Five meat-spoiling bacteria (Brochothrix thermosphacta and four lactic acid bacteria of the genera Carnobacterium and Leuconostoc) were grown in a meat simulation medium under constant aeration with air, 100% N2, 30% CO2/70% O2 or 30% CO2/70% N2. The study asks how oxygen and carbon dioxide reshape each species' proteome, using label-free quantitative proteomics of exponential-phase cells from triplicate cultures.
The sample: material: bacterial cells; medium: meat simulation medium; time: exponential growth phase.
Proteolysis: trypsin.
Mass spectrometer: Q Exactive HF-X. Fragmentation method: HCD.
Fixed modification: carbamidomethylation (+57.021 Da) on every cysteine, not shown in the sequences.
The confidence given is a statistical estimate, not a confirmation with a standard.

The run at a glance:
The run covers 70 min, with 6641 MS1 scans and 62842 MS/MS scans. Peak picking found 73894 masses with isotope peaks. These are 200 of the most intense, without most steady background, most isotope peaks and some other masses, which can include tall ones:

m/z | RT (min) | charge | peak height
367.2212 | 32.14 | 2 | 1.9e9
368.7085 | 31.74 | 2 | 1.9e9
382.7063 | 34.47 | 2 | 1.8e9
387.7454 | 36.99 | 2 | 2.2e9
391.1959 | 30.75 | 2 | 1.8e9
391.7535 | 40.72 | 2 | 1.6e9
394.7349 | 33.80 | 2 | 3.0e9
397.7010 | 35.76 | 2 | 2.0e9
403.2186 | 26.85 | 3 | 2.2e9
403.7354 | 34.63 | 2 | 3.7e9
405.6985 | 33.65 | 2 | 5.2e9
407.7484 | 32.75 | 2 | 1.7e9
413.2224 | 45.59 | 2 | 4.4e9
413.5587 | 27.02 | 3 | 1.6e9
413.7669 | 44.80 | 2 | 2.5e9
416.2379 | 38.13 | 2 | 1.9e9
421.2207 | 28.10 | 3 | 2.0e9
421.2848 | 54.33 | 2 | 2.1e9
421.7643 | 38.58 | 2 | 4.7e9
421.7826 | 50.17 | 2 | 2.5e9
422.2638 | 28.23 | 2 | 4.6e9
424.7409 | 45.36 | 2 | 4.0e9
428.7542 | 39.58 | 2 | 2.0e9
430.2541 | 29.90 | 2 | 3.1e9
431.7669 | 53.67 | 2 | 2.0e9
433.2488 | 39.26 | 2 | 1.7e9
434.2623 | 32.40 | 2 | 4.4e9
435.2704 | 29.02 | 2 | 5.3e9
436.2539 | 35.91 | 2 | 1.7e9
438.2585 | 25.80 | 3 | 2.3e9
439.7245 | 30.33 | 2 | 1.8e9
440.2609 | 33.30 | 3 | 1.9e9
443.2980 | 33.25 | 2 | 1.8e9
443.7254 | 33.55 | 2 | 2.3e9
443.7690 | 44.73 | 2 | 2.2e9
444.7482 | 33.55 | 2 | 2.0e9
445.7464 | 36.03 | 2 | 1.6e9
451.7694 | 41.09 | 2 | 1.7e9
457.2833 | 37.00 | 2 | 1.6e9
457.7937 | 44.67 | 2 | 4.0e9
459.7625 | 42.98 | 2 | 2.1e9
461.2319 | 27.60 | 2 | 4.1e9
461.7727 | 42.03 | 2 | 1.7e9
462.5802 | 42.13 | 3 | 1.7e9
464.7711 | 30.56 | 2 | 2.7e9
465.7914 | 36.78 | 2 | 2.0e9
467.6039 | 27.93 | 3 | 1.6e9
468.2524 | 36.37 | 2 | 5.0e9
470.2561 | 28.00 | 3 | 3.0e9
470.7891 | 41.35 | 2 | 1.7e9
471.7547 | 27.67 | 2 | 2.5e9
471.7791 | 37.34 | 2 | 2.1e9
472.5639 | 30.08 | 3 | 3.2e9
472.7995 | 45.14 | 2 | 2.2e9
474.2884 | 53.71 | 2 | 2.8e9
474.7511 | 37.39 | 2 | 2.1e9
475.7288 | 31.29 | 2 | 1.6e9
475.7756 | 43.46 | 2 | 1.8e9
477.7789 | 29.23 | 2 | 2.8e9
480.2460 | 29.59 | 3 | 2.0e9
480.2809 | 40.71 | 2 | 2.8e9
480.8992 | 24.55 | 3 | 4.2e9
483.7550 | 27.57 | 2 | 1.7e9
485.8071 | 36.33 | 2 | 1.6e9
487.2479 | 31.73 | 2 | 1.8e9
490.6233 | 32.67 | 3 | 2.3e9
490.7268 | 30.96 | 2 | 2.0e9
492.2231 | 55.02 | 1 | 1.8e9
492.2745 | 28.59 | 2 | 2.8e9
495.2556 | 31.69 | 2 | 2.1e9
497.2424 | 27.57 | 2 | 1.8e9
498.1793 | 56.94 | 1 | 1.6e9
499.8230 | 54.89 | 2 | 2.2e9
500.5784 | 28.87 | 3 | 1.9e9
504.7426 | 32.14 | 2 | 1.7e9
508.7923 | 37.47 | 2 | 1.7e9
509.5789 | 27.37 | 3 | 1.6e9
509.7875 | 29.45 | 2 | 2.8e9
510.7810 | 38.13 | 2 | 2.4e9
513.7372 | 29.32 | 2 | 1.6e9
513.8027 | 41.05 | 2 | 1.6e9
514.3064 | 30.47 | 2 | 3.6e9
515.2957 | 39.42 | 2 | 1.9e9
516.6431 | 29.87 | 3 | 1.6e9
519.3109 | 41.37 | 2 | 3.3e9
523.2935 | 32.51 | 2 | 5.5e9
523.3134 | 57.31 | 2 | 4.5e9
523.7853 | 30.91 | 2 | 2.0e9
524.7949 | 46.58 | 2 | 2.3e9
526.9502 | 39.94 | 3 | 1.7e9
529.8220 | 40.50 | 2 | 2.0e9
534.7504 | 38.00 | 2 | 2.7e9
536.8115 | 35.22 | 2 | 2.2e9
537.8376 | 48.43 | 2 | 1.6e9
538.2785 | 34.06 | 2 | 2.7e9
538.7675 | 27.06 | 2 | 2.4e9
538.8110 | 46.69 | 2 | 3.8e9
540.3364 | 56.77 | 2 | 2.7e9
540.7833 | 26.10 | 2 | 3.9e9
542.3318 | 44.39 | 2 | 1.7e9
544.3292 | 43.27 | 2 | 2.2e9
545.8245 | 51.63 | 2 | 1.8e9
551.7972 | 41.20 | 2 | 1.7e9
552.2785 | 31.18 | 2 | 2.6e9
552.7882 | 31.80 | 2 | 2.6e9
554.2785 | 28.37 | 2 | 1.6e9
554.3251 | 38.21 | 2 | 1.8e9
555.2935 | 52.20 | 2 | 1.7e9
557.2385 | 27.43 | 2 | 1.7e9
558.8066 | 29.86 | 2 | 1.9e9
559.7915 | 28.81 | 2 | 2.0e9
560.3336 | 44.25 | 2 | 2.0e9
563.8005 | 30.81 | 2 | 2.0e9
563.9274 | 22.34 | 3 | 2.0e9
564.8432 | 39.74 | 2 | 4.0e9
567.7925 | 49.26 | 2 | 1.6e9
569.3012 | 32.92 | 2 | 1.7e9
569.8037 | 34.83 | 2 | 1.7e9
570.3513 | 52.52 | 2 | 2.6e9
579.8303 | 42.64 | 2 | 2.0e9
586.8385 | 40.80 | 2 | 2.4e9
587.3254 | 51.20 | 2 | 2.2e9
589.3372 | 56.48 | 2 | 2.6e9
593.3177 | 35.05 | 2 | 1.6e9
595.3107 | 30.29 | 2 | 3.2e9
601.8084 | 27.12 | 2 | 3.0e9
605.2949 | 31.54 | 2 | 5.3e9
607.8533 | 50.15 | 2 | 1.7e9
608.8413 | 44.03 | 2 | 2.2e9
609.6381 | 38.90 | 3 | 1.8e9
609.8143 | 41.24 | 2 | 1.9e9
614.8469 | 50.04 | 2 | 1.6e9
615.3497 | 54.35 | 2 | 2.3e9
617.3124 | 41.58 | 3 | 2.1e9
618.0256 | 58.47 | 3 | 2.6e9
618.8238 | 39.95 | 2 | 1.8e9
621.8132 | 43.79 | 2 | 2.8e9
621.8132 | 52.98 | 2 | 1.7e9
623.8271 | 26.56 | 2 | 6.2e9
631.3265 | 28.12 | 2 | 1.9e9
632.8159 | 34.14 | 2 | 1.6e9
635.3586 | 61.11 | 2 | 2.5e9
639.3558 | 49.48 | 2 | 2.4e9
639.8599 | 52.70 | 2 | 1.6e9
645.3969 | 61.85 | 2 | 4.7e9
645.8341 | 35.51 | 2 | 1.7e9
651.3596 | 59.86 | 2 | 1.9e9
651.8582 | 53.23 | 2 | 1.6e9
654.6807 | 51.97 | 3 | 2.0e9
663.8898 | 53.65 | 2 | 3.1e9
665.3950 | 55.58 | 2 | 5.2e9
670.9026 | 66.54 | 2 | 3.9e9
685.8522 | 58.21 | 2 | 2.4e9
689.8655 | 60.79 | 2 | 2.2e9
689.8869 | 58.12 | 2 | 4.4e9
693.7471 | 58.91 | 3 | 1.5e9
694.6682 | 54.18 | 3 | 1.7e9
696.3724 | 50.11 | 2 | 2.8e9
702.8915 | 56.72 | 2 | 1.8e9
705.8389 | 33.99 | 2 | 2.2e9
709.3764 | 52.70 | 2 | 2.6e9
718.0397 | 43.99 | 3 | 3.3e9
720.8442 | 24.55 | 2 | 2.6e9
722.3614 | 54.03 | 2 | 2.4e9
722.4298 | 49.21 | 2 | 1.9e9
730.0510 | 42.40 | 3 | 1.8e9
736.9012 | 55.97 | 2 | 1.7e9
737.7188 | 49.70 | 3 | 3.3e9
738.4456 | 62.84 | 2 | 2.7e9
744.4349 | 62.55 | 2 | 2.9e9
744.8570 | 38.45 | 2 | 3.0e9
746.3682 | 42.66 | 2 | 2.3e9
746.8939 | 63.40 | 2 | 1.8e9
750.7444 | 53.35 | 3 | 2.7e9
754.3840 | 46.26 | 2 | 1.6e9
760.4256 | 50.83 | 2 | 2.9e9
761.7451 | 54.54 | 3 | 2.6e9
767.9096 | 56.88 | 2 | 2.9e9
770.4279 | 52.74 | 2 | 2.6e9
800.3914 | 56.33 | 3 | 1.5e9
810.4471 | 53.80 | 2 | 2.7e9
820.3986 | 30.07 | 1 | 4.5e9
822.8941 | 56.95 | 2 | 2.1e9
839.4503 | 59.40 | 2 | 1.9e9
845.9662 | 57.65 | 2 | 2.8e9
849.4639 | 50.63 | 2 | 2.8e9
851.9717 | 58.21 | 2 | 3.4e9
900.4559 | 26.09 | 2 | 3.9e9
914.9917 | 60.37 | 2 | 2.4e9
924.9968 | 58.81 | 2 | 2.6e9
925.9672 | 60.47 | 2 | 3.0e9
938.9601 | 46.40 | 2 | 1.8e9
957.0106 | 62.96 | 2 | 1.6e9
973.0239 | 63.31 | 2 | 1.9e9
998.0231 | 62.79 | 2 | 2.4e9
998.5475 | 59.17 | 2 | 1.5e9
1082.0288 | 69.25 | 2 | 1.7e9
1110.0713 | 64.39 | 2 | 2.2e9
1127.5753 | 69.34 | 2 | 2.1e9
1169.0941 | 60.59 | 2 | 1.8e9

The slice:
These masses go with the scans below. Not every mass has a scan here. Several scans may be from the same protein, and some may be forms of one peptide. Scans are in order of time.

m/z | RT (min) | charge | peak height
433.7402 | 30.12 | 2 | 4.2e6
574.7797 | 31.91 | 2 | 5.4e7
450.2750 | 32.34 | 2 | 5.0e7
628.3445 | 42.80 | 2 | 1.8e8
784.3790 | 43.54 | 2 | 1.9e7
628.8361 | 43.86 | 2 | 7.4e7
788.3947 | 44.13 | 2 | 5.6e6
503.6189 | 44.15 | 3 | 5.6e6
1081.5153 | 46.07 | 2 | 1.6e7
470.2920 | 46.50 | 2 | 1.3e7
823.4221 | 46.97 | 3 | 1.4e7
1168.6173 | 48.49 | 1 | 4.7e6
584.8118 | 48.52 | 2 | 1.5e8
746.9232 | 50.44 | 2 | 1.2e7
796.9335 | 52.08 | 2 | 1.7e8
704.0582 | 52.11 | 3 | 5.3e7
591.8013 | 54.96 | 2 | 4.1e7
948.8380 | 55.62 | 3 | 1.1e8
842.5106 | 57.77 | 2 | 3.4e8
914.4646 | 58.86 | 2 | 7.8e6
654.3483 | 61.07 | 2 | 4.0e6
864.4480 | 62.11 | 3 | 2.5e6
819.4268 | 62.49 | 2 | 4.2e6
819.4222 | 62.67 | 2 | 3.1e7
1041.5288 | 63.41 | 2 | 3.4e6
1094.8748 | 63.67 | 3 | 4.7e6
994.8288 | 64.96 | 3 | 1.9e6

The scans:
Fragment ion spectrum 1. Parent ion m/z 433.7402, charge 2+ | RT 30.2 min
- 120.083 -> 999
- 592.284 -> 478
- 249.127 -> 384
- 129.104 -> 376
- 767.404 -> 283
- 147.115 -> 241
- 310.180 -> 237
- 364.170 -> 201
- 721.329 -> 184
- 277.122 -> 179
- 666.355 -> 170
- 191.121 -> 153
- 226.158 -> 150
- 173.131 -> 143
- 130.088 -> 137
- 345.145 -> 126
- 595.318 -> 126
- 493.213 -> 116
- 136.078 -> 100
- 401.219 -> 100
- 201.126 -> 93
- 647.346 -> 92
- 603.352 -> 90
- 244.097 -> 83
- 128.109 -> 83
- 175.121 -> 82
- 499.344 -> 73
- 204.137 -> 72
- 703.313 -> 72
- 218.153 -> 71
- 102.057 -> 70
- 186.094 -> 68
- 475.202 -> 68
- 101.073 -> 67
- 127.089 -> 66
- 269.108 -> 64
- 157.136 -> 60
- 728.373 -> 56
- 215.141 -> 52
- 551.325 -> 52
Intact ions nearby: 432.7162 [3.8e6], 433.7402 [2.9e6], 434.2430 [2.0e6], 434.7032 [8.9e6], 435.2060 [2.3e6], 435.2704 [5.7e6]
Proposed peptide: VTDQIYK
Posterior probability: 90%
Explained peaks: 101.07 [imm Q], 129.10 [y_1-H2O], 130.09 [y_1-NH3], 136.08 [imm Y], 147.12 [y_1], 173.13 [a_2], 201.13 [b_2], 310.18 [y_2], 345.15 [internal TDQ], 551.33 [y_4], 666.36 [y_5], 767.40 [y_6]
Probably mixed in: FEVECGK, 2+, precursor 434.70. Ions: 204.14 [y_2], 277.12 [b_2], 364.17 [y_3], 493.21 [y_4], 592.28 [y_5], 721.33 [y_6]

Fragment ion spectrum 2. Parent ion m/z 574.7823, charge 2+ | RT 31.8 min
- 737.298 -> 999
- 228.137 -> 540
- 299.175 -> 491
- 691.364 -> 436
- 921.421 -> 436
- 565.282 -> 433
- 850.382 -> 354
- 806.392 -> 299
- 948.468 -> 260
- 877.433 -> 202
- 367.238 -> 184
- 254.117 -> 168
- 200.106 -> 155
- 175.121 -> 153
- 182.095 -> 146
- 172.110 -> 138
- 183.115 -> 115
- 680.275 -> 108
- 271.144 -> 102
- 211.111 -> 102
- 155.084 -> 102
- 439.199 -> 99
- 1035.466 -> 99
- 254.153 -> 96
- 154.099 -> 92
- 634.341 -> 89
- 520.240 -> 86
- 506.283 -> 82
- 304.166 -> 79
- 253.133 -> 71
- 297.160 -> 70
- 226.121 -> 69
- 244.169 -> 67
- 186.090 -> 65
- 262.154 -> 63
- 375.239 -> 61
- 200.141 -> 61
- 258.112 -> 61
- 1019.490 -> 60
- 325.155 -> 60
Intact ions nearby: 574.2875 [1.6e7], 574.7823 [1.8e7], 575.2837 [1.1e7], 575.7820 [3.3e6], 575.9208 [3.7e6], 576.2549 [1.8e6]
Proposed peptide: LNALGCSEER
Posterior probability: 99%
Explained peaks: 175.12 [y_1], 186.09 [internal NA], 200.14 [a_2], 211.11 [b_2-NH3], 228.14 [b_2], 299.18 [b_3], 304.17 [y_2], 520.24 [y_4], 680.28 [y_5], 737.30 [y_6], 850.38 [y_7], 921.42 [y_8], 1035.47 [y_9]

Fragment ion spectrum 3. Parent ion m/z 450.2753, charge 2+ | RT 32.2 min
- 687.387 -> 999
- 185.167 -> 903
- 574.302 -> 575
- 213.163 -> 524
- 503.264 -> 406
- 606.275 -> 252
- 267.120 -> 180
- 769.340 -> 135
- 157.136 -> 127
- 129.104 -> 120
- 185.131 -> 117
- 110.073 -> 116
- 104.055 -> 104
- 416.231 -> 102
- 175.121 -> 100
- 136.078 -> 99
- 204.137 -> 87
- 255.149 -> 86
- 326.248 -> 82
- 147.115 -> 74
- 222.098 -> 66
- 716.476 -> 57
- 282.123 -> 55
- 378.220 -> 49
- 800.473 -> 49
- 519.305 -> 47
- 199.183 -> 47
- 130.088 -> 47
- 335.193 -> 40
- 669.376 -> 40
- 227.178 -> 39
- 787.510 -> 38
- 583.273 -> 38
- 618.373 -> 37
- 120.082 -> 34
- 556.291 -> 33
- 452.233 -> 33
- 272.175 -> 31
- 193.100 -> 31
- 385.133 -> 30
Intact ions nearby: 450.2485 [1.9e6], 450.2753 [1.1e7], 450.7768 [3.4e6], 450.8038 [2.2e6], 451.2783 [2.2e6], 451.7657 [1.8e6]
Proposed peptide: VILASGSPR
Posterior probability: 99%
Explained peaks: 157.14 [internal LA-CO], 175.12 [y_1], 185.13 [internal LA], 185.17 [a_2], 199.18 [internal IL-CO], 213.16 [b_2], 227.18 [internal IL], 255.15 [y_2-NH3], 272.18 [y_2], 326.25 [b_3], 335.19 [y_7-H2O²⁺], 416.23 [y_4], 503.26 [y_5], 556.29 [y_6-H2O], 574.30 [y_6], 669.38 [y_7-H2O], 687.39 [y_7], 800.47 [y_8]

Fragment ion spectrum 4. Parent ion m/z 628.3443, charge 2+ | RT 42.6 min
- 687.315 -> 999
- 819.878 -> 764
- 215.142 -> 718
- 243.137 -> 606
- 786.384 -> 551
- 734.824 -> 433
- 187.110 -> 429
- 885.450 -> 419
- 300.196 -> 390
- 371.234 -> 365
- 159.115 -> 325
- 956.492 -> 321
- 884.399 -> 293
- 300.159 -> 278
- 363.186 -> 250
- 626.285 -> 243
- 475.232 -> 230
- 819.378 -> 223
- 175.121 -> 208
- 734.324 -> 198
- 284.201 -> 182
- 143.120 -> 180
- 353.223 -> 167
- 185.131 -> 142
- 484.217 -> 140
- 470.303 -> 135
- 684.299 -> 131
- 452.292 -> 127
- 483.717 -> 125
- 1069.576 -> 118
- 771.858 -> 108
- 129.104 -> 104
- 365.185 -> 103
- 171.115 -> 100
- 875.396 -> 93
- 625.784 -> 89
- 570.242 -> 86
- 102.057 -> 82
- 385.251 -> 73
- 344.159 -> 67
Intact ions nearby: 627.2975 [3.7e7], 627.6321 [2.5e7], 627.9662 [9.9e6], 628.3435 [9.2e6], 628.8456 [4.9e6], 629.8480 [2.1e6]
Proposed peptide: SVLAVVPDNGER
Posterior probability: 99%
Explained peaks: 102.06 [imm E], 143.12 [internal AV-CO], 159.12 [a_2], 171.12 [internal AV], 175.12 [y_1], 185.13 [internal LA], 187.11 [b_2], 284.20 [internal VLA], 300.20 [b_3], 344.16 [y_6²⁺], 353.22 [b_4-H2O], 371.23 [b_4], 452.29 [b_5-H2O], 470.30 [b_5], 475.23 [y_4], 687.32 [y_6], 786.38 [y_7], 885.45 [y_8], 956.49 [y_9], 1069.58 [y_10]

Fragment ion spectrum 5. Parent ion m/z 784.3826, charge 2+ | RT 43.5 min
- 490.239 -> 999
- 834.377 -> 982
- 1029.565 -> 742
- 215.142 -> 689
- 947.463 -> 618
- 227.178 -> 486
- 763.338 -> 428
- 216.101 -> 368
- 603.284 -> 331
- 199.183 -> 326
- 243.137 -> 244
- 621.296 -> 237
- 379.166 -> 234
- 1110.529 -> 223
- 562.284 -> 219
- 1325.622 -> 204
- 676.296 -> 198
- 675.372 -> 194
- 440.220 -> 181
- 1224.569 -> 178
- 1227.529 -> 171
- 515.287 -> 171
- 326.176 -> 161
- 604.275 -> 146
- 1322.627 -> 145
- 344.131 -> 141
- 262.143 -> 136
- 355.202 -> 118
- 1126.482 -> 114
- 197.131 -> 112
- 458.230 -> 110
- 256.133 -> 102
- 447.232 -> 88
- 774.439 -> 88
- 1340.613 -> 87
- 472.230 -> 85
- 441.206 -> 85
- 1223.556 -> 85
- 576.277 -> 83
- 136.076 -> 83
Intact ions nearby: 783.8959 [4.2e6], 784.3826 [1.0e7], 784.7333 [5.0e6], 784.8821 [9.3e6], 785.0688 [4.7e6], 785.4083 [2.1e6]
Proposed peptide: EITNYIASGEPMDK
Posterior probability: 99%
Explained peaks: 136.08 [imm Y], 215.14 [a_2], 216.10 [internal TN], 243.14 [b_2], 262.14 [y_2], 326.18 [b_3-H2O], 344.13 [internal PMD], 379.17 [internal TNY], 440.22 [b_4-H2O], 441.21 [b_4-NH3], 458.23 [b_4], 472.23 [y_4-H2O], 490.24 [y_4], 603.28 [b_5-H2O], 604.28 [y_11-NH3²⁺], 621.30 [b_5], 763.34 [y_7], 834.38 [y_8], 947.46 [y_9], 1110.53 [y_10], 1224.57 [y_11], 1325.62 [y_12]

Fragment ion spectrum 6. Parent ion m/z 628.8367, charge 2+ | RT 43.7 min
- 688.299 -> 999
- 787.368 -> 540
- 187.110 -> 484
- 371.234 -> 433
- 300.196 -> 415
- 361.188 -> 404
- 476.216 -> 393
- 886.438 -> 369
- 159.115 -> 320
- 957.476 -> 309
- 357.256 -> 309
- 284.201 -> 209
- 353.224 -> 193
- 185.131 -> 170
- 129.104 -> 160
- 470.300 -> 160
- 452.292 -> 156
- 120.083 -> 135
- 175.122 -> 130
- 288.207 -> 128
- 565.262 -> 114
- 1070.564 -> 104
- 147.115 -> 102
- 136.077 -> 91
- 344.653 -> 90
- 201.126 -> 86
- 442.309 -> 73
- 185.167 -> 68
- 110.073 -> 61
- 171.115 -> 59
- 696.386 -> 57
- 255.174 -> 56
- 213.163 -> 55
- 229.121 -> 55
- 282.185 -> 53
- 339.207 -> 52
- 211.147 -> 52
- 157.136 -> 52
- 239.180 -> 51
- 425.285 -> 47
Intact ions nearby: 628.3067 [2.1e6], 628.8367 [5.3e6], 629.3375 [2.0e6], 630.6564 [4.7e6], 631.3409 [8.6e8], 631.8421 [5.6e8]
Against scan 4, this peptide measures about 0.98 Da heavier. The peaks in common include that scan's b_2, b_3, b_4, b_5 and y_1. Moved by the same mass, divided by the ion's charge: scan 4's y_4 to 476.22, y_6 to 688.30, y_6²⁺ to 344.65, y_7 to 787.37, y_8 to 886.44.
Proposed peptide: SVLAVVPDN(+0.98)GER
Posterior probability: 99%
Explained peaks: 157.14 [internal LA-CO], 159.12 [a_2], 171.12 [internal AV], 175.12 [y_1], 185.13 [internal LA], 185.17 [internal VL-CO], 187.11 [b_2], 213.16 [internal VL], 282.19 [b_3-H2O], 284.20 [internal VLA], 300.20 [b_3], 344.65 [y_6²⁺], 353.22 [b_4-H2O], 361.19 [y_3], 371.23 [b_4], 442.31 [a_5], 452.29 [b_5-H2O], 470.30 [b_5], 476.22 [y_4], 688.30 [y_6], 787.37 [y_7], 886.44 [y_8], 957.48 [y_9], 1070.56 [y_10]

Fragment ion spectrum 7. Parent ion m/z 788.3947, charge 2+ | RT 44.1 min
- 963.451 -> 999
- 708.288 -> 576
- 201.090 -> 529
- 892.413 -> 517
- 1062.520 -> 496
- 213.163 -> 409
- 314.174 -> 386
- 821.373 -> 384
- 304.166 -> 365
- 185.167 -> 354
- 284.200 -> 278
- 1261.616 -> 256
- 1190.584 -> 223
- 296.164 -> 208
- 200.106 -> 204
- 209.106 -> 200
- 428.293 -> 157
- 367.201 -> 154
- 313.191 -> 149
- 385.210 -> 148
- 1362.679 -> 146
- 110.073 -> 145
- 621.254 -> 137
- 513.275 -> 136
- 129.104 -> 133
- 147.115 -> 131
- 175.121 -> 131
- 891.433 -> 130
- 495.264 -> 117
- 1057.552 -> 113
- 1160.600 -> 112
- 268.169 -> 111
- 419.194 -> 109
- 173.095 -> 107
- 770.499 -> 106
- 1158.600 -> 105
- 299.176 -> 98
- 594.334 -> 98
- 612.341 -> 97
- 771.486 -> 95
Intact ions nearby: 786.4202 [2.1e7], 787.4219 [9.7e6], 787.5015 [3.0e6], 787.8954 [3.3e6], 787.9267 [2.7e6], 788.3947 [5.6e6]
Proposed peptide: EAIAQVAAISSDDER via the M+1 peak
Posterior probability: 90%
Explained peaks: 173.10 [a_2], 175.12 [y_1], 200.11 [internal AQ], 201.09 [b_2], 296.16 [b_3-H2O], 299.18 [internal AQV], 304.17 [y_2], 313.19 [internal IAQ], 314.17 [b_3], 367.20 [b_4-H2O], 385.21 [b_4], 419.19 [y_3], 495.26 [b_5-H2O], 513.28 [b_5], 594.33 [b_6-H2O], 612.34 [b_6], 621.25 [y_5], 708.29 [y_6], 821.37 [y_7], 892.41 [y_8], 963.45 [y_9], 1062.52 [y_10], 1190.58 [y_11], 1261.62 [y_12]

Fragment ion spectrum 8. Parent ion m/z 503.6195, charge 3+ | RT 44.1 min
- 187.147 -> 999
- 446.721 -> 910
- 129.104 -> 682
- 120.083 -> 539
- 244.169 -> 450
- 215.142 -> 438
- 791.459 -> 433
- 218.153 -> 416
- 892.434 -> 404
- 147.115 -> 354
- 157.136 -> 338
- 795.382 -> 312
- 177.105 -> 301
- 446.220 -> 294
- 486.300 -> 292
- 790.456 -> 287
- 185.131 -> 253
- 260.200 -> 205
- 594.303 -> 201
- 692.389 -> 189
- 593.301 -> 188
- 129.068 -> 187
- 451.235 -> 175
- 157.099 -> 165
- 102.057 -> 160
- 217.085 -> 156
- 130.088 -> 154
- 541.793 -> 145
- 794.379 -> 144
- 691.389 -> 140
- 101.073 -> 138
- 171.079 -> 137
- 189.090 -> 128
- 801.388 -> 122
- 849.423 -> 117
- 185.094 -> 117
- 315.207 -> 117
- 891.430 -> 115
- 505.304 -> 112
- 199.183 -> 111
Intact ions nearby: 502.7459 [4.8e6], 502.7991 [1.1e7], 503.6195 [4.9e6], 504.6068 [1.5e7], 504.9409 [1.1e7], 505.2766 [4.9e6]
Proposed peptide: LALEAGEM(+15.99)HLLAPK
Posterior probability: 90%
Explained peaks: 102.06 [imm E], 129.10 [y_1-H2O], 130.09 [y_1-NH3], 147.12 [y_1], 157.14 [a_2], 185.13 [b_2], 244.17 [y_2], 315.21 [y_3], 541.79 [y_10²⁺]

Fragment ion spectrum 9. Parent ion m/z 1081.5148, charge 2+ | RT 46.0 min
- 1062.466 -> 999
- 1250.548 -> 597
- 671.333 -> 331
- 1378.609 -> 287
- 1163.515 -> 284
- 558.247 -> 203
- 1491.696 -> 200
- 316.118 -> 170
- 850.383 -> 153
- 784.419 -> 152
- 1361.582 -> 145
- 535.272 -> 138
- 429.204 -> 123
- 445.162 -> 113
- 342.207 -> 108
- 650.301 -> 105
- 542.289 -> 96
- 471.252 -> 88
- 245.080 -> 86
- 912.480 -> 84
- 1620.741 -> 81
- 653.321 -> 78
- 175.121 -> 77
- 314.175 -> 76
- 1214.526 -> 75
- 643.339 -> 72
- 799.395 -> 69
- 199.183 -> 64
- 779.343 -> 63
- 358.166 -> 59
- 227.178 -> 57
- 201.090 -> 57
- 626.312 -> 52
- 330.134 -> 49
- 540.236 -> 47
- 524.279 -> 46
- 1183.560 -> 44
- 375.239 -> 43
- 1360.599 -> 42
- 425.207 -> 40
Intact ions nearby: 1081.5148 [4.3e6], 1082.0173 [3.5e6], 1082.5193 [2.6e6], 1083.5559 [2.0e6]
Proposed peptide: LLDEAELQSTPDAEDCSIR
Posterior probability: 99%
Explained peaks: 175.12 [y_1], 199.18 [a_2], 201.09 [internal EA], 227.18 [b_2], 245.08 [internal DE], 314.18 [internal AEL], 316.12 [internal DEA], 330.13 [internal EAE], 342.21 [b_3], 358.17 [internal LDE], 375.24 [y_3], 429.20 [internal LDEA], 445.16 [internal DEAE], 471.25 [b_4], 524.28 [b_5-H2O], 535.27 [y_4], 542.29 [b_5], 643.34 [a_6], 650.30 [y_5], 653.32 [b_6-H2O], 671.33 [b_6], 779.34 [y_6], 784.42 [b_7], 850.38 [y_7], 912.48 [b_8], 1062.47 [y_9], 1163.52 [y_10], 1250.55 [y_11], 1360.60 [y_12-H2O], 1361.58 [y_12-NH3], 1378.61 [y_12], 1491.70 [y_13], 1620.74 [y_14]

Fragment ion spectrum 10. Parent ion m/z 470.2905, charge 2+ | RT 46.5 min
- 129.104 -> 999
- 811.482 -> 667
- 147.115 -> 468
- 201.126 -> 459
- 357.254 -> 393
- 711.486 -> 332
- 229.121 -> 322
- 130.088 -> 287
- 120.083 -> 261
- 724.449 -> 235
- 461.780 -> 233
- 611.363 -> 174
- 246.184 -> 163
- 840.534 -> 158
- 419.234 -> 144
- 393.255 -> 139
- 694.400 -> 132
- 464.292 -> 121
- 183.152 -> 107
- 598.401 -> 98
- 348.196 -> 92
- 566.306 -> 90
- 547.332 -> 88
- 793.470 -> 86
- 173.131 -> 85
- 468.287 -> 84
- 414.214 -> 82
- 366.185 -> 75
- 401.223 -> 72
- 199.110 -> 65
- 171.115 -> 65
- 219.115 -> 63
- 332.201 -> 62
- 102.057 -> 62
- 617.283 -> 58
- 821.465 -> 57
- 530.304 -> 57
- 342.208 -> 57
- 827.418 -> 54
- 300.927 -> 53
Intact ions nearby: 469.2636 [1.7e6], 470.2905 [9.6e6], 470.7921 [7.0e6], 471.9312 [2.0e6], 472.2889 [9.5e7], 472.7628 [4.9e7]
Proposed peptide: KSLFAFVK
Posterior probability: 90%
Explained peaks: 120.08 [imm F], 129.10 [y_1-H2O], 130.09 [y_1-NH3], 147.12 [y_1], 173.13 [internal SL-CO], 199.11 [b_2-NH3], 201.13 [internal SL], 219.12 [internal FA], 246.18 [y_2], 332.20 [internal LFA], 348.20 [internal SLF], 366.19 [internal FAF], 393.26 [y_3], 419.23 [internal SLFA], 461.78 [parent-NH3²⁺], 464.29 [y_4], 530.30 [b_5-NH3], 547.33 [b_5], 611.36 [y_5], 694.40 [b_6], 724.45 [y_6], 793.47 [b_7], 811.48 [y_7]

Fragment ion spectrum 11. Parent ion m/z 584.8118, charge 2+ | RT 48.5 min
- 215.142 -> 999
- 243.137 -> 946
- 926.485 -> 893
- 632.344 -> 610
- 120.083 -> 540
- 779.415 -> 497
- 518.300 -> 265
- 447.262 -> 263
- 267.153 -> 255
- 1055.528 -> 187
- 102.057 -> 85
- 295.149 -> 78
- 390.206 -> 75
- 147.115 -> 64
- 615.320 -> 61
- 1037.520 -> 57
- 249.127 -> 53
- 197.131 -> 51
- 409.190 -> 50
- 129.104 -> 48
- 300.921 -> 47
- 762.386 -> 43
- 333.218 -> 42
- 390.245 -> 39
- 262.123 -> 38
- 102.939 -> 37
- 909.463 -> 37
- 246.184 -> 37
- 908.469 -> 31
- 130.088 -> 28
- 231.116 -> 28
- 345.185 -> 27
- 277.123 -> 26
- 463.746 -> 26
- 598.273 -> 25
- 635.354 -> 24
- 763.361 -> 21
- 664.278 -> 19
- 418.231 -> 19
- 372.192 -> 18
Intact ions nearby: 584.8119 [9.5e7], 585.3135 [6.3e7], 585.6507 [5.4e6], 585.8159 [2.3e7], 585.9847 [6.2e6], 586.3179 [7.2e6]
Proposed peptide: LEFFNAGGSVK
Posterior probability: 99%
Explained peaks: 102.06 [imm E], 120.08 [imm F], 129.10 [y_1-H2O], 130.09 [y_1-NH3], 147.12 [y_1], 215.14 [a_2], 243.14 [b_2], 246.18 [y_2], 249.13 [internal EF-CO], 262.12 [internal FN], 267.15 [internal FF-CO], 277.12 [internal EF], 295.15 [internal FF], 333.22 [y_3], 390.21 [b_3], 409.19 [internal FFN], 447.26 [y_5], 463.75 [y_9²⁺], 518.30 [y_6], 615.32 [y_7-NH3], 632.34 [y_7], 762.39 [y_8-NH3], 779.42 [y_8], 908.47 [y_9-H2O], 909.46 [y_9-NH3], 926.49 [y_9], 1037.52 [y_10-H2O], 1055.53 [y_10]

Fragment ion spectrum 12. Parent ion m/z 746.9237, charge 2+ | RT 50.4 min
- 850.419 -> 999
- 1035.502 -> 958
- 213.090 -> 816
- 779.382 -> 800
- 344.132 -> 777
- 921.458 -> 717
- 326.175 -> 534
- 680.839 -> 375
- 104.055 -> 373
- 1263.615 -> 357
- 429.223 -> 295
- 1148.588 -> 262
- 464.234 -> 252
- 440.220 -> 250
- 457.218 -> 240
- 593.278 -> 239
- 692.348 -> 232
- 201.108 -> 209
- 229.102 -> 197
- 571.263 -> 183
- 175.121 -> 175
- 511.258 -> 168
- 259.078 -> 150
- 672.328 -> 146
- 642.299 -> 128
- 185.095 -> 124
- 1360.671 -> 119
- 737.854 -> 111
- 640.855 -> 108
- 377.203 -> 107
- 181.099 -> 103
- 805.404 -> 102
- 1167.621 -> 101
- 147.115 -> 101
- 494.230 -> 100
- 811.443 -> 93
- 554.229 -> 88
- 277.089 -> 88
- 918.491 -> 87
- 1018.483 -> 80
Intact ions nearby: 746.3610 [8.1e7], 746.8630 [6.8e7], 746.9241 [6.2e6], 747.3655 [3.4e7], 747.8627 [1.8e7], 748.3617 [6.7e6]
Proposed peptide: LALEAGEMHLLAPK
Posterior probability: 50%
Explained peaks: 104.06 [imm M], 147.12 [y_1]

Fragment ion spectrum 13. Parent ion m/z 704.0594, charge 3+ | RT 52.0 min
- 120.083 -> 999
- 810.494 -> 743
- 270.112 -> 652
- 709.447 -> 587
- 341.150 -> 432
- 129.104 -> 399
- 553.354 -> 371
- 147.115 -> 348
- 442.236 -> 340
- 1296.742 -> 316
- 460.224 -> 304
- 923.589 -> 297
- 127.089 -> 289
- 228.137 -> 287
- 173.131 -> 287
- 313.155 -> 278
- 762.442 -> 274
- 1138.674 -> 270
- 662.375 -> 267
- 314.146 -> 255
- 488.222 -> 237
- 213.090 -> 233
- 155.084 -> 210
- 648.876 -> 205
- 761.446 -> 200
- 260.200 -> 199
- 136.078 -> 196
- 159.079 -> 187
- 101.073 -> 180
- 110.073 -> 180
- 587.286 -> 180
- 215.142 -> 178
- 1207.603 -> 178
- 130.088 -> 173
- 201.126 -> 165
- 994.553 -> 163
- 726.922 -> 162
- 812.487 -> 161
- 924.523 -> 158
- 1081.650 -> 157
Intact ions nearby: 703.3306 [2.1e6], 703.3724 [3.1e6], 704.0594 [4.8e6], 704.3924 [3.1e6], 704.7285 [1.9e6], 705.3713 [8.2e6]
Proposed peptide: GPDAFVAGVGTGGTLTGVGHVLK
Posterior probability: 99%
Explained peaks: 110.07 [imm H], 120.08 [imm F], 127.09 [a_2], 129.10 [y_1-H2O], 130.09 [y_1-NH3], 147.12 [y_1], 155.08 [b_2], 159.08 [internal GT], 213.09 [internal PD], 215.14 [internal TL], 228.14 [internal VAG], 260.20 [y_2], 270.11 [b_3], 313.16 [a_4], 341.15 [b_4], 460.22 [a_5], 488.22 [b_5], 553.35 [y_5], 587.29 [b_6], 648.88 [y_14²⁺], 709.45 [y_7], 726.92 [y_16²⁺], 762.44 [y_17²⁺], 810.49 [y_8], 1081.65 [y_11], 1138.67 [y_12], 1296.74 [y_14]

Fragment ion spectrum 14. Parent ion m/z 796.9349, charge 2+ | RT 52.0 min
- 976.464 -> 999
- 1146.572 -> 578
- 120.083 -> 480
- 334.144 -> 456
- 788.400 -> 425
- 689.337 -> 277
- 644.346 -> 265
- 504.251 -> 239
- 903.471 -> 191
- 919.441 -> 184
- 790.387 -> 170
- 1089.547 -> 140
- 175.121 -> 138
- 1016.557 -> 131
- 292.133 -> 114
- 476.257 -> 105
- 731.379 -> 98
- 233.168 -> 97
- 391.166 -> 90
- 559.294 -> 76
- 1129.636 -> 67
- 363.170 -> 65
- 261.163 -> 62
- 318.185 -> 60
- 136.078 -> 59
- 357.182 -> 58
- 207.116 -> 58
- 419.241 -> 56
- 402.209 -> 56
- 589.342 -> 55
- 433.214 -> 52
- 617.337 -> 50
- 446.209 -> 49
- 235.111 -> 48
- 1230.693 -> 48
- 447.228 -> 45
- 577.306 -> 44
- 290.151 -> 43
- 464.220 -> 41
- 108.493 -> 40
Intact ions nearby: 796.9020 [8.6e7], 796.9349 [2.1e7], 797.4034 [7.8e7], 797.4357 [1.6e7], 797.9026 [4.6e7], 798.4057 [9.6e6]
Proposed peptide: AYGATLILTPGAEGMK
Posterior probability: 99%
Explained peaks: 136.08 [imm Y], 207.12 [a_2], 235.11 [b_2], 292.13 [b_3], 363.17 [b_4], 446.21 [b_5-H2O], 464.22 [b_5], 559.29 [b_6-H2O], 577.31 [b_6], 689.34 [y_7], 790.39 [y_8], 903.47 [y_9], 1016.56 [y_10], 1129.64 [b_12], 1230.69 [y_12]

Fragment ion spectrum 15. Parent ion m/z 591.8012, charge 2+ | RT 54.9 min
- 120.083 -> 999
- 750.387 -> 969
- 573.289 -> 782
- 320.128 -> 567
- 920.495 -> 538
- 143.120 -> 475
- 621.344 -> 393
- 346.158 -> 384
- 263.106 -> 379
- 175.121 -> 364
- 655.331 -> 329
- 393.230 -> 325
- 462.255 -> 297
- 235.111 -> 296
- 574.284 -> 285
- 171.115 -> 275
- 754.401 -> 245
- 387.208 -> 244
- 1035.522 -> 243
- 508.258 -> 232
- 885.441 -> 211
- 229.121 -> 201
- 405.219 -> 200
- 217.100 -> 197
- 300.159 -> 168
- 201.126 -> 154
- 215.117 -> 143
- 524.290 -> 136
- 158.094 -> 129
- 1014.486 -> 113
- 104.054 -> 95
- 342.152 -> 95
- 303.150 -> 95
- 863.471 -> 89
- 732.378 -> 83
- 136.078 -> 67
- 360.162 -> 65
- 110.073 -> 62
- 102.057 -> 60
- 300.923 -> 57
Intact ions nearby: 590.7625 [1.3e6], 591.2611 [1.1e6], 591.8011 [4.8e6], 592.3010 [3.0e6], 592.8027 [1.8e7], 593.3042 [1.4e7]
Proposed peptide: FDGIEIDFAR
Posterior probability: 99%
Explained peaks: 102.06 [imm E], 120.08 [imm F], 143.12 [internal GI-CO], 158.09 [y_1-NH3], 171.12 [internal GI], 175.12 [y_1], 201.13 [internal ID-CO], 229.12 [internal ID], 235.11 [a_2], 263.11 [b_2], 300.16 [internal GIE], 320.13 [b_3], 393.23 [y_3], 508.26 [y_4], 621.34 [y_5], 732.38 [y_6-H2O], 750.39 [y_6], 863.47 [y_7], 920.50 [y_8], 1035.52 [y_9]

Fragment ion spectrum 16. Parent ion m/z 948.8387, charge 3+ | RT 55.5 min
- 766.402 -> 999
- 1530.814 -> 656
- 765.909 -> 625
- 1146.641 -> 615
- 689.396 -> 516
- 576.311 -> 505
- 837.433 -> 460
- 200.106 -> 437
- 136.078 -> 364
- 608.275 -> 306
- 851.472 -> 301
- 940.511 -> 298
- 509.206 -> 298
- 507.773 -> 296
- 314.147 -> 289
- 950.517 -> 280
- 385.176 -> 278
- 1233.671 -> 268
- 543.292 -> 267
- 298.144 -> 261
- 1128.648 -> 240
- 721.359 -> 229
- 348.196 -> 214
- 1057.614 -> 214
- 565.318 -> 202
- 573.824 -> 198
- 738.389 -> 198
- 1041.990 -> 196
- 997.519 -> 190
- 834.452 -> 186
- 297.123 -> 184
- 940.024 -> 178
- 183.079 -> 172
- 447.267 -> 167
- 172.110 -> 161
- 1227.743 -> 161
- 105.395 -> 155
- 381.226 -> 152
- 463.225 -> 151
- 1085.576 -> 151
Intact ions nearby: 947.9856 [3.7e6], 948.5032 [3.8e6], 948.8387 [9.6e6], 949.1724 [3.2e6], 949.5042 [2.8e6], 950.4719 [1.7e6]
Proposed peptide: QANPDVLIYAVEPAESPVLAGGSPSPHK via the M+1 peak
Posterior probability: 90%
Explained peaks: 136.08 [imm Y], 172.11 [a_2], 183.08 [b_2-NH3], 200.11 [b_2], 297.12 [b_3-NH3], 298.14 [internal EPA], 314.15 [b_3], 348.20 [internal IYA], 381.23 [y_3], 385.18 [internal PAES], 447.27 [internal IYAV], 463.23 [internal YAVE], 509.21 [b_5-NH3], 565.32 [y_5], 573.82 [y_12²⁺], 608.28 [b_6-NH3], 721.36 [b_7-NH3], 738.39 [b_7], 765.91 [y_16²⁺], 834.45 [b_8-NH3], 837.43 [y_9], 851.47 [b_8], 950.52 [y_10], 997.52 [b_9-NH3], 1085.58 [b_10], 1146.64 [y_12], 1233.67 [y_13], 1530.81 [y_16]

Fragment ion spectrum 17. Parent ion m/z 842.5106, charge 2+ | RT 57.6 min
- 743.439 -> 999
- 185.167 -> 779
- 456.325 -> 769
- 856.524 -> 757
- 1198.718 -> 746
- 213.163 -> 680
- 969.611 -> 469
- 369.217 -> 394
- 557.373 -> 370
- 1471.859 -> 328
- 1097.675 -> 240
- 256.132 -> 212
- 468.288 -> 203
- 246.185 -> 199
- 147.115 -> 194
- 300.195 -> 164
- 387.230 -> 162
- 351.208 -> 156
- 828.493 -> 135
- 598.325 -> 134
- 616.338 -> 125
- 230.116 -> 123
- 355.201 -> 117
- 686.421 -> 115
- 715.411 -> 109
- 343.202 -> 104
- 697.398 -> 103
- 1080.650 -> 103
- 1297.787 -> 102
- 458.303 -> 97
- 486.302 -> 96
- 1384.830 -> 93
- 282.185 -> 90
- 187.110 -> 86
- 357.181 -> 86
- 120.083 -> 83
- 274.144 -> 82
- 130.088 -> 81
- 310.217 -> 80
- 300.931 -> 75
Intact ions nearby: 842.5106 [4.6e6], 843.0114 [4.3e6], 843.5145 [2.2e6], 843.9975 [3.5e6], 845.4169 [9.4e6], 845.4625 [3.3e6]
Proposed peptide: IVSSVTQLIGETPIVK
Posterior probability: 99%
Explained peaks: 130.09 [y_1-NH3], 147.12 [y_1], 185.17 [a_2], 187.11 [internal VS], 213.16 [b_2], 230.12 [internal TQ], 246.19 [y_2], 256.13 [internal VSS-H2O], 274.14 [internal VSS], 282.19 [b_3-H2O], 300.20 [b_3], 310.22 [internal PIV], 343.20 [internal TQL], 369.22 [b_4-H2O], 387.23 [b_4], 456.33 [y_4], 458.30 [a_5], 468.29 [b_5-H2O], 486.30 [b_5], 557.37 [y_5], 686.42 [y_6], 697.40 [b_7-H2O], 715.41 [b_7], 743.44 [y_7], 828.49 [b_8], 856.52 [y_8], 969.61 [y_9], 1080.65 [y_10-NH3], 1097.68 [y_10], 1198.72 [y_11], 1297.79 [y_12], 1384.83 [y_13], 1471.86 [y_14]

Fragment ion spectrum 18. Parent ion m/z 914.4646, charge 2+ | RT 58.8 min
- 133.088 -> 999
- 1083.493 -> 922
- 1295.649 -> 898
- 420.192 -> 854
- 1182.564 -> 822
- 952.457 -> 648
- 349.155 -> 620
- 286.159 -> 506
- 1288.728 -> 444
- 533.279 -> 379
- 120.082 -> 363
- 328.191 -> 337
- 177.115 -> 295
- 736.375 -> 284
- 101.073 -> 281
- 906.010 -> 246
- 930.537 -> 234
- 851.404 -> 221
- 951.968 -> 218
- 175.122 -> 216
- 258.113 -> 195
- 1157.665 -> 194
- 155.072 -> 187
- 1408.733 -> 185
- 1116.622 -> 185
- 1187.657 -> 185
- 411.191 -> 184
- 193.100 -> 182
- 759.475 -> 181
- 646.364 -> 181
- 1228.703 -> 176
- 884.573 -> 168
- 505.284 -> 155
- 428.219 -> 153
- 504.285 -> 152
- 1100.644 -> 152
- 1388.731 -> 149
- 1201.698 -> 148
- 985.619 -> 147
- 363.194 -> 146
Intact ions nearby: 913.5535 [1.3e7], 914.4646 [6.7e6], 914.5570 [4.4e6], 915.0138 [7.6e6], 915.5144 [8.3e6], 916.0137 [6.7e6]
Proposed peptide: GYQAILVMTDTMSIER
Posterior probability: 99%
Explained peaks: 101.07 [imm Q], 175.12 [y_1], 193.10 [a_2], 349.16 [b_3], 420.19 [b_4], 504.29 [y_4], 505.28 [a_5], 533.28 [b_5], 646.36 [b_6], 736.38 [y_6], 851.40 [y_7], 952.46 [y_8], 1083.49 [y_9], 1182.56 [y_10], 1295.65 [y_11], 1408.73 [y_12]

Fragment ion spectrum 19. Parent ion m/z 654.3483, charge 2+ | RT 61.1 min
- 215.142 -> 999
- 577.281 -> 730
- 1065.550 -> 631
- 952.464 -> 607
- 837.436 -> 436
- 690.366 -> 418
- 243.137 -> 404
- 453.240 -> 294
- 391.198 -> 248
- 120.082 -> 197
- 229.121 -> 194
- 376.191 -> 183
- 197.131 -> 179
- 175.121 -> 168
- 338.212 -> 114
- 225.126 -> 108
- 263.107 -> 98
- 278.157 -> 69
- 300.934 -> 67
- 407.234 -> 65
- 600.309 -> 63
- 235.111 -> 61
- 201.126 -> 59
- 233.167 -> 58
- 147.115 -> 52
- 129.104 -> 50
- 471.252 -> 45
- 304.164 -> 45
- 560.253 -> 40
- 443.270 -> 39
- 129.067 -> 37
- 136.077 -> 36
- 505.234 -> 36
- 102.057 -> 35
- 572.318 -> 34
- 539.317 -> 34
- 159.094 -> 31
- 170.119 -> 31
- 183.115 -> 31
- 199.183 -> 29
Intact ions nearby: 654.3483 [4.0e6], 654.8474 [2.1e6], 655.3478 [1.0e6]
Proposed peptide: EILDFIWSER
Posterior probability: 90%
Explained peaks: 102.06 [a_1], 120.08 [imm F], 159.09 [imm W], 175.12 [y_1], 201.13 [internal LD-CO], 215.14 [a_2], 225.13 [b_2-H2O], 229.12 [internal LD], 235.11 [internal DF-CO], 243.14 [b_2], 263.11 [internal DF], 304.16 [y_2], 338.21 [b_3-H2O], 376.19 [internal LDF], 391.20 [y_3], 453.24 [b_4-H2O], 471.25 [b_4], 560.25 [y_4-NH3], 577.28 [y_4], 600.31 [b_5-H2O], 690.37 [y_5], 837.44 [y_6], 952.46 [y_7], 1065.55 [y_8]

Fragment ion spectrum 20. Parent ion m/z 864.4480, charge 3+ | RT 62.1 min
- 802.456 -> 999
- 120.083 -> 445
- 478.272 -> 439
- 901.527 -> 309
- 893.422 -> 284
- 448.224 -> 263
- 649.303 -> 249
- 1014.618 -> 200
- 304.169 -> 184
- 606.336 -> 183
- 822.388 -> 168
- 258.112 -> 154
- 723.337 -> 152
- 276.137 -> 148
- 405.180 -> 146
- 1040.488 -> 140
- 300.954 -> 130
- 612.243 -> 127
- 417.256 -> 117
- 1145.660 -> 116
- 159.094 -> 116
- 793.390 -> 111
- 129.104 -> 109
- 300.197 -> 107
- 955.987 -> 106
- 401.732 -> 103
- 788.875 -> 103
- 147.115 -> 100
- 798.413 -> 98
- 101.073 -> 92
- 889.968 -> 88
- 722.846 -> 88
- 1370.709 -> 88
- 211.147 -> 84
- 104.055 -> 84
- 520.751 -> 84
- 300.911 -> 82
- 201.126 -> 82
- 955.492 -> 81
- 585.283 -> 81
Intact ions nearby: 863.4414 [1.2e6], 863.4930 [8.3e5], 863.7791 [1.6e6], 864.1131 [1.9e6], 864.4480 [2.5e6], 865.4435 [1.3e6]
Proposed peptide: unassigned

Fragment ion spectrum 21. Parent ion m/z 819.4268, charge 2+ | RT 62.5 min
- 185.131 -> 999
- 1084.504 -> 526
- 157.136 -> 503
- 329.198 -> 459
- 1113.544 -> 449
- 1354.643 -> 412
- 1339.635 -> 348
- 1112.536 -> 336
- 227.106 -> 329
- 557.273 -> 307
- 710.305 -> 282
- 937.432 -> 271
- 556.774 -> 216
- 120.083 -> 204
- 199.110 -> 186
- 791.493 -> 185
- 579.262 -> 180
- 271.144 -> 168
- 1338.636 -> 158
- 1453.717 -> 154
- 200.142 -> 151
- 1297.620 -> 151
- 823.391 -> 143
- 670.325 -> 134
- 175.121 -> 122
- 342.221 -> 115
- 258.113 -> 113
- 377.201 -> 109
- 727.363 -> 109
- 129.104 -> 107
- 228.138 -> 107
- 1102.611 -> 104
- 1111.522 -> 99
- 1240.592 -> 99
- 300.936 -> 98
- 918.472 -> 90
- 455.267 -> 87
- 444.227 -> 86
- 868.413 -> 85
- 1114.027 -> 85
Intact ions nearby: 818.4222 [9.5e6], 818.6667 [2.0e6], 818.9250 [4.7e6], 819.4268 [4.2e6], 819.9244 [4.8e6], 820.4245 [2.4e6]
Proposed peptide: AIVGGGVFNLMSDMAR
Posterior probability: 99%
Explained peaks: 120.08 [imm F], 157.14 [a_2], 175.12 [y_1], 185.13 [b_2], 200.14 [internal NL-CO], 228.14 [internal NL], 271.14 [internal VGGG], 377.20 [y_3], 455.27 [b_6], 579.26 [y_5], 710.31 [y_6], 727.36 [y_14²⁺], 823.39 [y_7], 937.43 [y_8], 1084.50 [y_9], 1240.59 [y_11], 1297.62 [y_12], 1354.64 [y_13], 1453.72 [y_14]

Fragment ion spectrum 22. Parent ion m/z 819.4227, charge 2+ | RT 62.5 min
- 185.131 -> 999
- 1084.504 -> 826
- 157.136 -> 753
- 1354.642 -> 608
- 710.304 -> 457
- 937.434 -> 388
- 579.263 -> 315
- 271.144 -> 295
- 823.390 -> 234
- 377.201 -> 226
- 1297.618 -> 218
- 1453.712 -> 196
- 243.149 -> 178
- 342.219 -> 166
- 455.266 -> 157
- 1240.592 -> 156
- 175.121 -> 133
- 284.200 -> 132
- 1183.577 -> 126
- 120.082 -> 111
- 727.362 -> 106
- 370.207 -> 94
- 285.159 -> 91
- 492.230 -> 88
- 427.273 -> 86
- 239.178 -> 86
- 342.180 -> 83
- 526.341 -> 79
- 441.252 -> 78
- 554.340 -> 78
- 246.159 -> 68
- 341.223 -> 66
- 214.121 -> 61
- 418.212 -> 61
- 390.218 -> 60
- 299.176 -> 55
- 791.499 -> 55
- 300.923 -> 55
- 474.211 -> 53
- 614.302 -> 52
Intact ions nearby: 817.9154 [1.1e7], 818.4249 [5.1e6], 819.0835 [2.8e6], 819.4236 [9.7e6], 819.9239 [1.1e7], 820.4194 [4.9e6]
Same precursor as scan 21 and at about the same time. Shared peaks include that scan's y_7, y_8, y_9, y_11, y_12, y_13, y_14 and y_14²⁺.
Proposed peptide: AIVGGGVFNLMSDMAR
Posterior probability: 99%
Explained peaks: 120.08 [imm F], 157.14 [a_2], 175.12 [y_1], 185.13 [b_2], 214.12 [internal VGG], 246.16 [y_2], 271.14 [internal VGGG], 284.20 [b_3], 341.22 [b_4], 377.20 [y_3], 418.21 [internal GVFN], 427.27 [a_6], 455.27 [b_6], 492.23 [y_4], 526.34 [a_7], 554.34 [b_7], 579.26 [y_5], 710.30 [y_6], 727.36 [y_14²⁺], 823.39 [y_7], 937.43 [y_8], 1084.50 [y_9], 1183.58 [y_10], 1240.59 [y_11], 1297.62 [y_12], 1354.64 [y_13], 1453.71 [y_14]

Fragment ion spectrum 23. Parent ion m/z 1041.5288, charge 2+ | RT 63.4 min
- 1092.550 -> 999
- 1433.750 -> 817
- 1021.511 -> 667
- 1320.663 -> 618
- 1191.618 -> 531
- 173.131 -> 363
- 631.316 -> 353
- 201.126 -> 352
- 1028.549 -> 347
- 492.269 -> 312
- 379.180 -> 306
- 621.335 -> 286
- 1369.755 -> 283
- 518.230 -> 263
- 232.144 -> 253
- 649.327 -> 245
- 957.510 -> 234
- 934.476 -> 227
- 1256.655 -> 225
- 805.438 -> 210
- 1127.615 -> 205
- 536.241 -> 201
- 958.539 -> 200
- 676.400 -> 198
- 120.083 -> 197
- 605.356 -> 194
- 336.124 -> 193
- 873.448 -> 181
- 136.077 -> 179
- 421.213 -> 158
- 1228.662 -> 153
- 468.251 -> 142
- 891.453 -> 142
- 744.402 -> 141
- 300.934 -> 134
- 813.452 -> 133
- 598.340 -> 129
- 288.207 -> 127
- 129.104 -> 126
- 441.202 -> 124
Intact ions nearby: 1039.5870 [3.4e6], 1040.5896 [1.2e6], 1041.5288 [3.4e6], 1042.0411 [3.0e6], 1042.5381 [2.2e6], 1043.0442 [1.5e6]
Proposed peptide: TVYDGILEVASEEALLM(+15.99)GR
Posterior probability: 90%
Explained peaks: 136.08 [imm Y], 173.13 [a_2], 201.13 [b_2], 232.14 [y_2], 336.12 [internal YDG], 379.18 [y_3], 492.27 [y_4], 518.23 [b_5-H2O], 536.24 [b_5], 605.36 [y_5], 621.34 [a_6], 631.32 [b_6-H2O], 649.33 [b_6], 744.40 [b_7-H2O], 805.44 [y_7], 873.45 [b_8-H2O], 891.45 [b_8], 934.48 [y_8], 957.51 [y_9-CH4SO], 1021.51 [y_9], 1028.55 [y_10-CH4SO], 1092.55 [y_10], 1127.62 [y_11-CH4SO], 1191.62 [y_11], 1320.66 [y_12], 1369.76 [y_13-CH4SO], 1433.75 [y_13]

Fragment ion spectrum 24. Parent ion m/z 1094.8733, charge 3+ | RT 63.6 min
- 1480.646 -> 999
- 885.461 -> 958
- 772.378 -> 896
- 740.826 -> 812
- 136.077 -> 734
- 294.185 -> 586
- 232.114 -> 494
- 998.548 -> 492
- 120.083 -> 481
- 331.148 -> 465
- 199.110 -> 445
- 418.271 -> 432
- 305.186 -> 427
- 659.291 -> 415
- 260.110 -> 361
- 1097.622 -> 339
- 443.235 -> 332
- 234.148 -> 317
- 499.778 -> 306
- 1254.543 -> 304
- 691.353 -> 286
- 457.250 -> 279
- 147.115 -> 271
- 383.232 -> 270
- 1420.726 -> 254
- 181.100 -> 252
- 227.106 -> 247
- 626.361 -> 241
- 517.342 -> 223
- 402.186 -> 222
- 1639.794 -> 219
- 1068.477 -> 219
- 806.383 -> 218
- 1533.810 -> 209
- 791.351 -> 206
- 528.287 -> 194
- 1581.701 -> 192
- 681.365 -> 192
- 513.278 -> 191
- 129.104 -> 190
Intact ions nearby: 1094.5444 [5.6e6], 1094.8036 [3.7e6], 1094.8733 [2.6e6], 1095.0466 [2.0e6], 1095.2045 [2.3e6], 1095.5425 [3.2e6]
Proposed peptide: no peptide assigned

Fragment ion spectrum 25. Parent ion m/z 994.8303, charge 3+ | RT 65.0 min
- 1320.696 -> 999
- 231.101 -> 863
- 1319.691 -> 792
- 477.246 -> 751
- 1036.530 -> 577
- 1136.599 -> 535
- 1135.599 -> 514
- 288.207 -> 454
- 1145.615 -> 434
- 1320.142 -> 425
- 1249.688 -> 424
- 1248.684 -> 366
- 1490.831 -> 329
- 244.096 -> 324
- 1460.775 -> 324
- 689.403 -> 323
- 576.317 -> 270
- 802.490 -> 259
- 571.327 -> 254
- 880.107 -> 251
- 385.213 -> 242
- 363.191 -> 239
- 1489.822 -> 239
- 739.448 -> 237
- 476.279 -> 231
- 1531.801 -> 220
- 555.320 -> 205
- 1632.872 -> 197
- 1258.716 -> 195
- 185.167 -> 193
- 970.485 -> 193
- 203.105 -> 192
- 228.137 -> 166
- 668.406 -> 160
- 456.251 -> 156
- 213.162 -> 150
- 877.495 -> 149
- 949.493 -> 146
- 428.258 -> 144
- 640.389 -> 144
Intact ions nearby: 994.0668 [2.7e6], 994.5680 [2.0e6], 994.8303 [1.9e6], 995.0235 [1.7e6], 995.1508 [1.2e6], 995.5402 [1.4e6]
Proposed peptide: unknown

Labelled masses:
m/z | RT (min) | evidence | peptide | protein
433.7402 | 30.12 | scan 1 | VTDQIYK | mgtA
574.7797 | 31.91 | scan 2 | LNALGCSEER | Uncharacterized protein (A0AAW9K620)
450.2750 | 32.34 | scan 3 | VILASGSPR | dTTP/UTP pyrophosphatase (A0AAW9JXD6)
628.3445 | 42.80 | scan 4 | SVLAVVPDNGER | cysK
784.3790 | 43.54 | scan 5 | EITNYIASGEPMDK | dTTP/UTP pyrophosphatase (A0AAW9JXD6)
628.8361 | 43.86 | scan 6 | SVLAVVPDN(+0.98)GER | cysK
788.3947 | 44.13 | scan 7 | EAIAQVAAISSDDER via the M+1 peak | groL
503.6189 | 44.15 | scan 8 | LALEAGEM(+15.99)HLLAPK | Uncharacterized protein (A0AAW9K620)
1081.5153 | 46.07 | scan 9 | LLDEAELQSTPDAEDCSIR | Uncharacterized protein (A0AAW9K620)
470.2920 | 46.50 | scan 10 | KSLFAFVK | Uncharacterized protein (A0AAW9K620)
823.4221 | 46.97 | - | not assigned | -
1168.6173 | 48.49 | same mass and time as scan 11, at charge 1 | LEFFNAGGSVK | cysK
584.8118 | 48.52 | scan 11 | LEFFNAGGSVK | cysK
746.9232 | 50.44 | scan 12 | LALEAGEMHLLAPK (only a guess) | Uncharacterized protein (A0AAW9K620), if the peptide is right
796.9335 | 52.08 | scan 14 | AYGATLILTPGAEGMK | cysK
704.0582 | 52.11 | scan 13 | GPDAFVAGVGTGGTLTGVGHVLK | cysK
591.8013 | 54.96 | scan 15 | FDGIEIDFAR | dTTP/UTP pyrophosphatase (A0AAW9JXD6)
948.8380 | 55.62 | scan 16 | QANPDVLIYAVEPAESPVLAGGSPSPHK via the M+1 peak | cysK
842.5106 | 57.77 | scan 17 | IVSSVTQLIGETPIVK | cysK
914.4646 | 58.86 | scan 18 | GYQAILVMTDTMSIER | cysK
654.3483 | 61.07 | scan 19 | EILDFIWSER | Uncharacterized protein (A0AAW9K620)
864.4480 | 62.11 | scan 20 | not assigned | -
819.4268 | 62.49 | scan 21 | AIVGGGVFNLMSDMAR | arcD
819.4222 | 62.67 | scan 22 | AIVGGGVFNLMSDMAR | arcD
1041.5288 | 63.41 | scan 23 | TVYDGILEVASEEALLM(+15.99)GR | cysK
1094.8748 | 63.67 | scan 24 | not assigned | -
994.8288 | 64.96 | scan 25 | not assigned | -

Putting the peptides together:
- Scans 2, 8, 9, 10 and 19: 5 peptides of Uncharacterized protein (RAK27_10650, A0AAW9K620). These scans cover residues 8-36, 49-70 and 84-93 of its 96 residues. Scan 12 may belong here too.
- Scans 3, 5 and 15: 3 peptides of dTTP/UTP pyrophosphatase (RAK27_06435, A0AAW9JXD6). These scans cover residues 3-11, 131-144 and 183-192 of its 192 residues.
- Scans 4, 6, 11, 13, 14, 16, 17, 18 and 23: 8 peptides of Cysteine synthase (cysK, A0AAW9JW30). These scans cover residues 4-19, 35-45, 88-103, 109-124, 170-220, 236-254 and 287-298 of its 311 residues.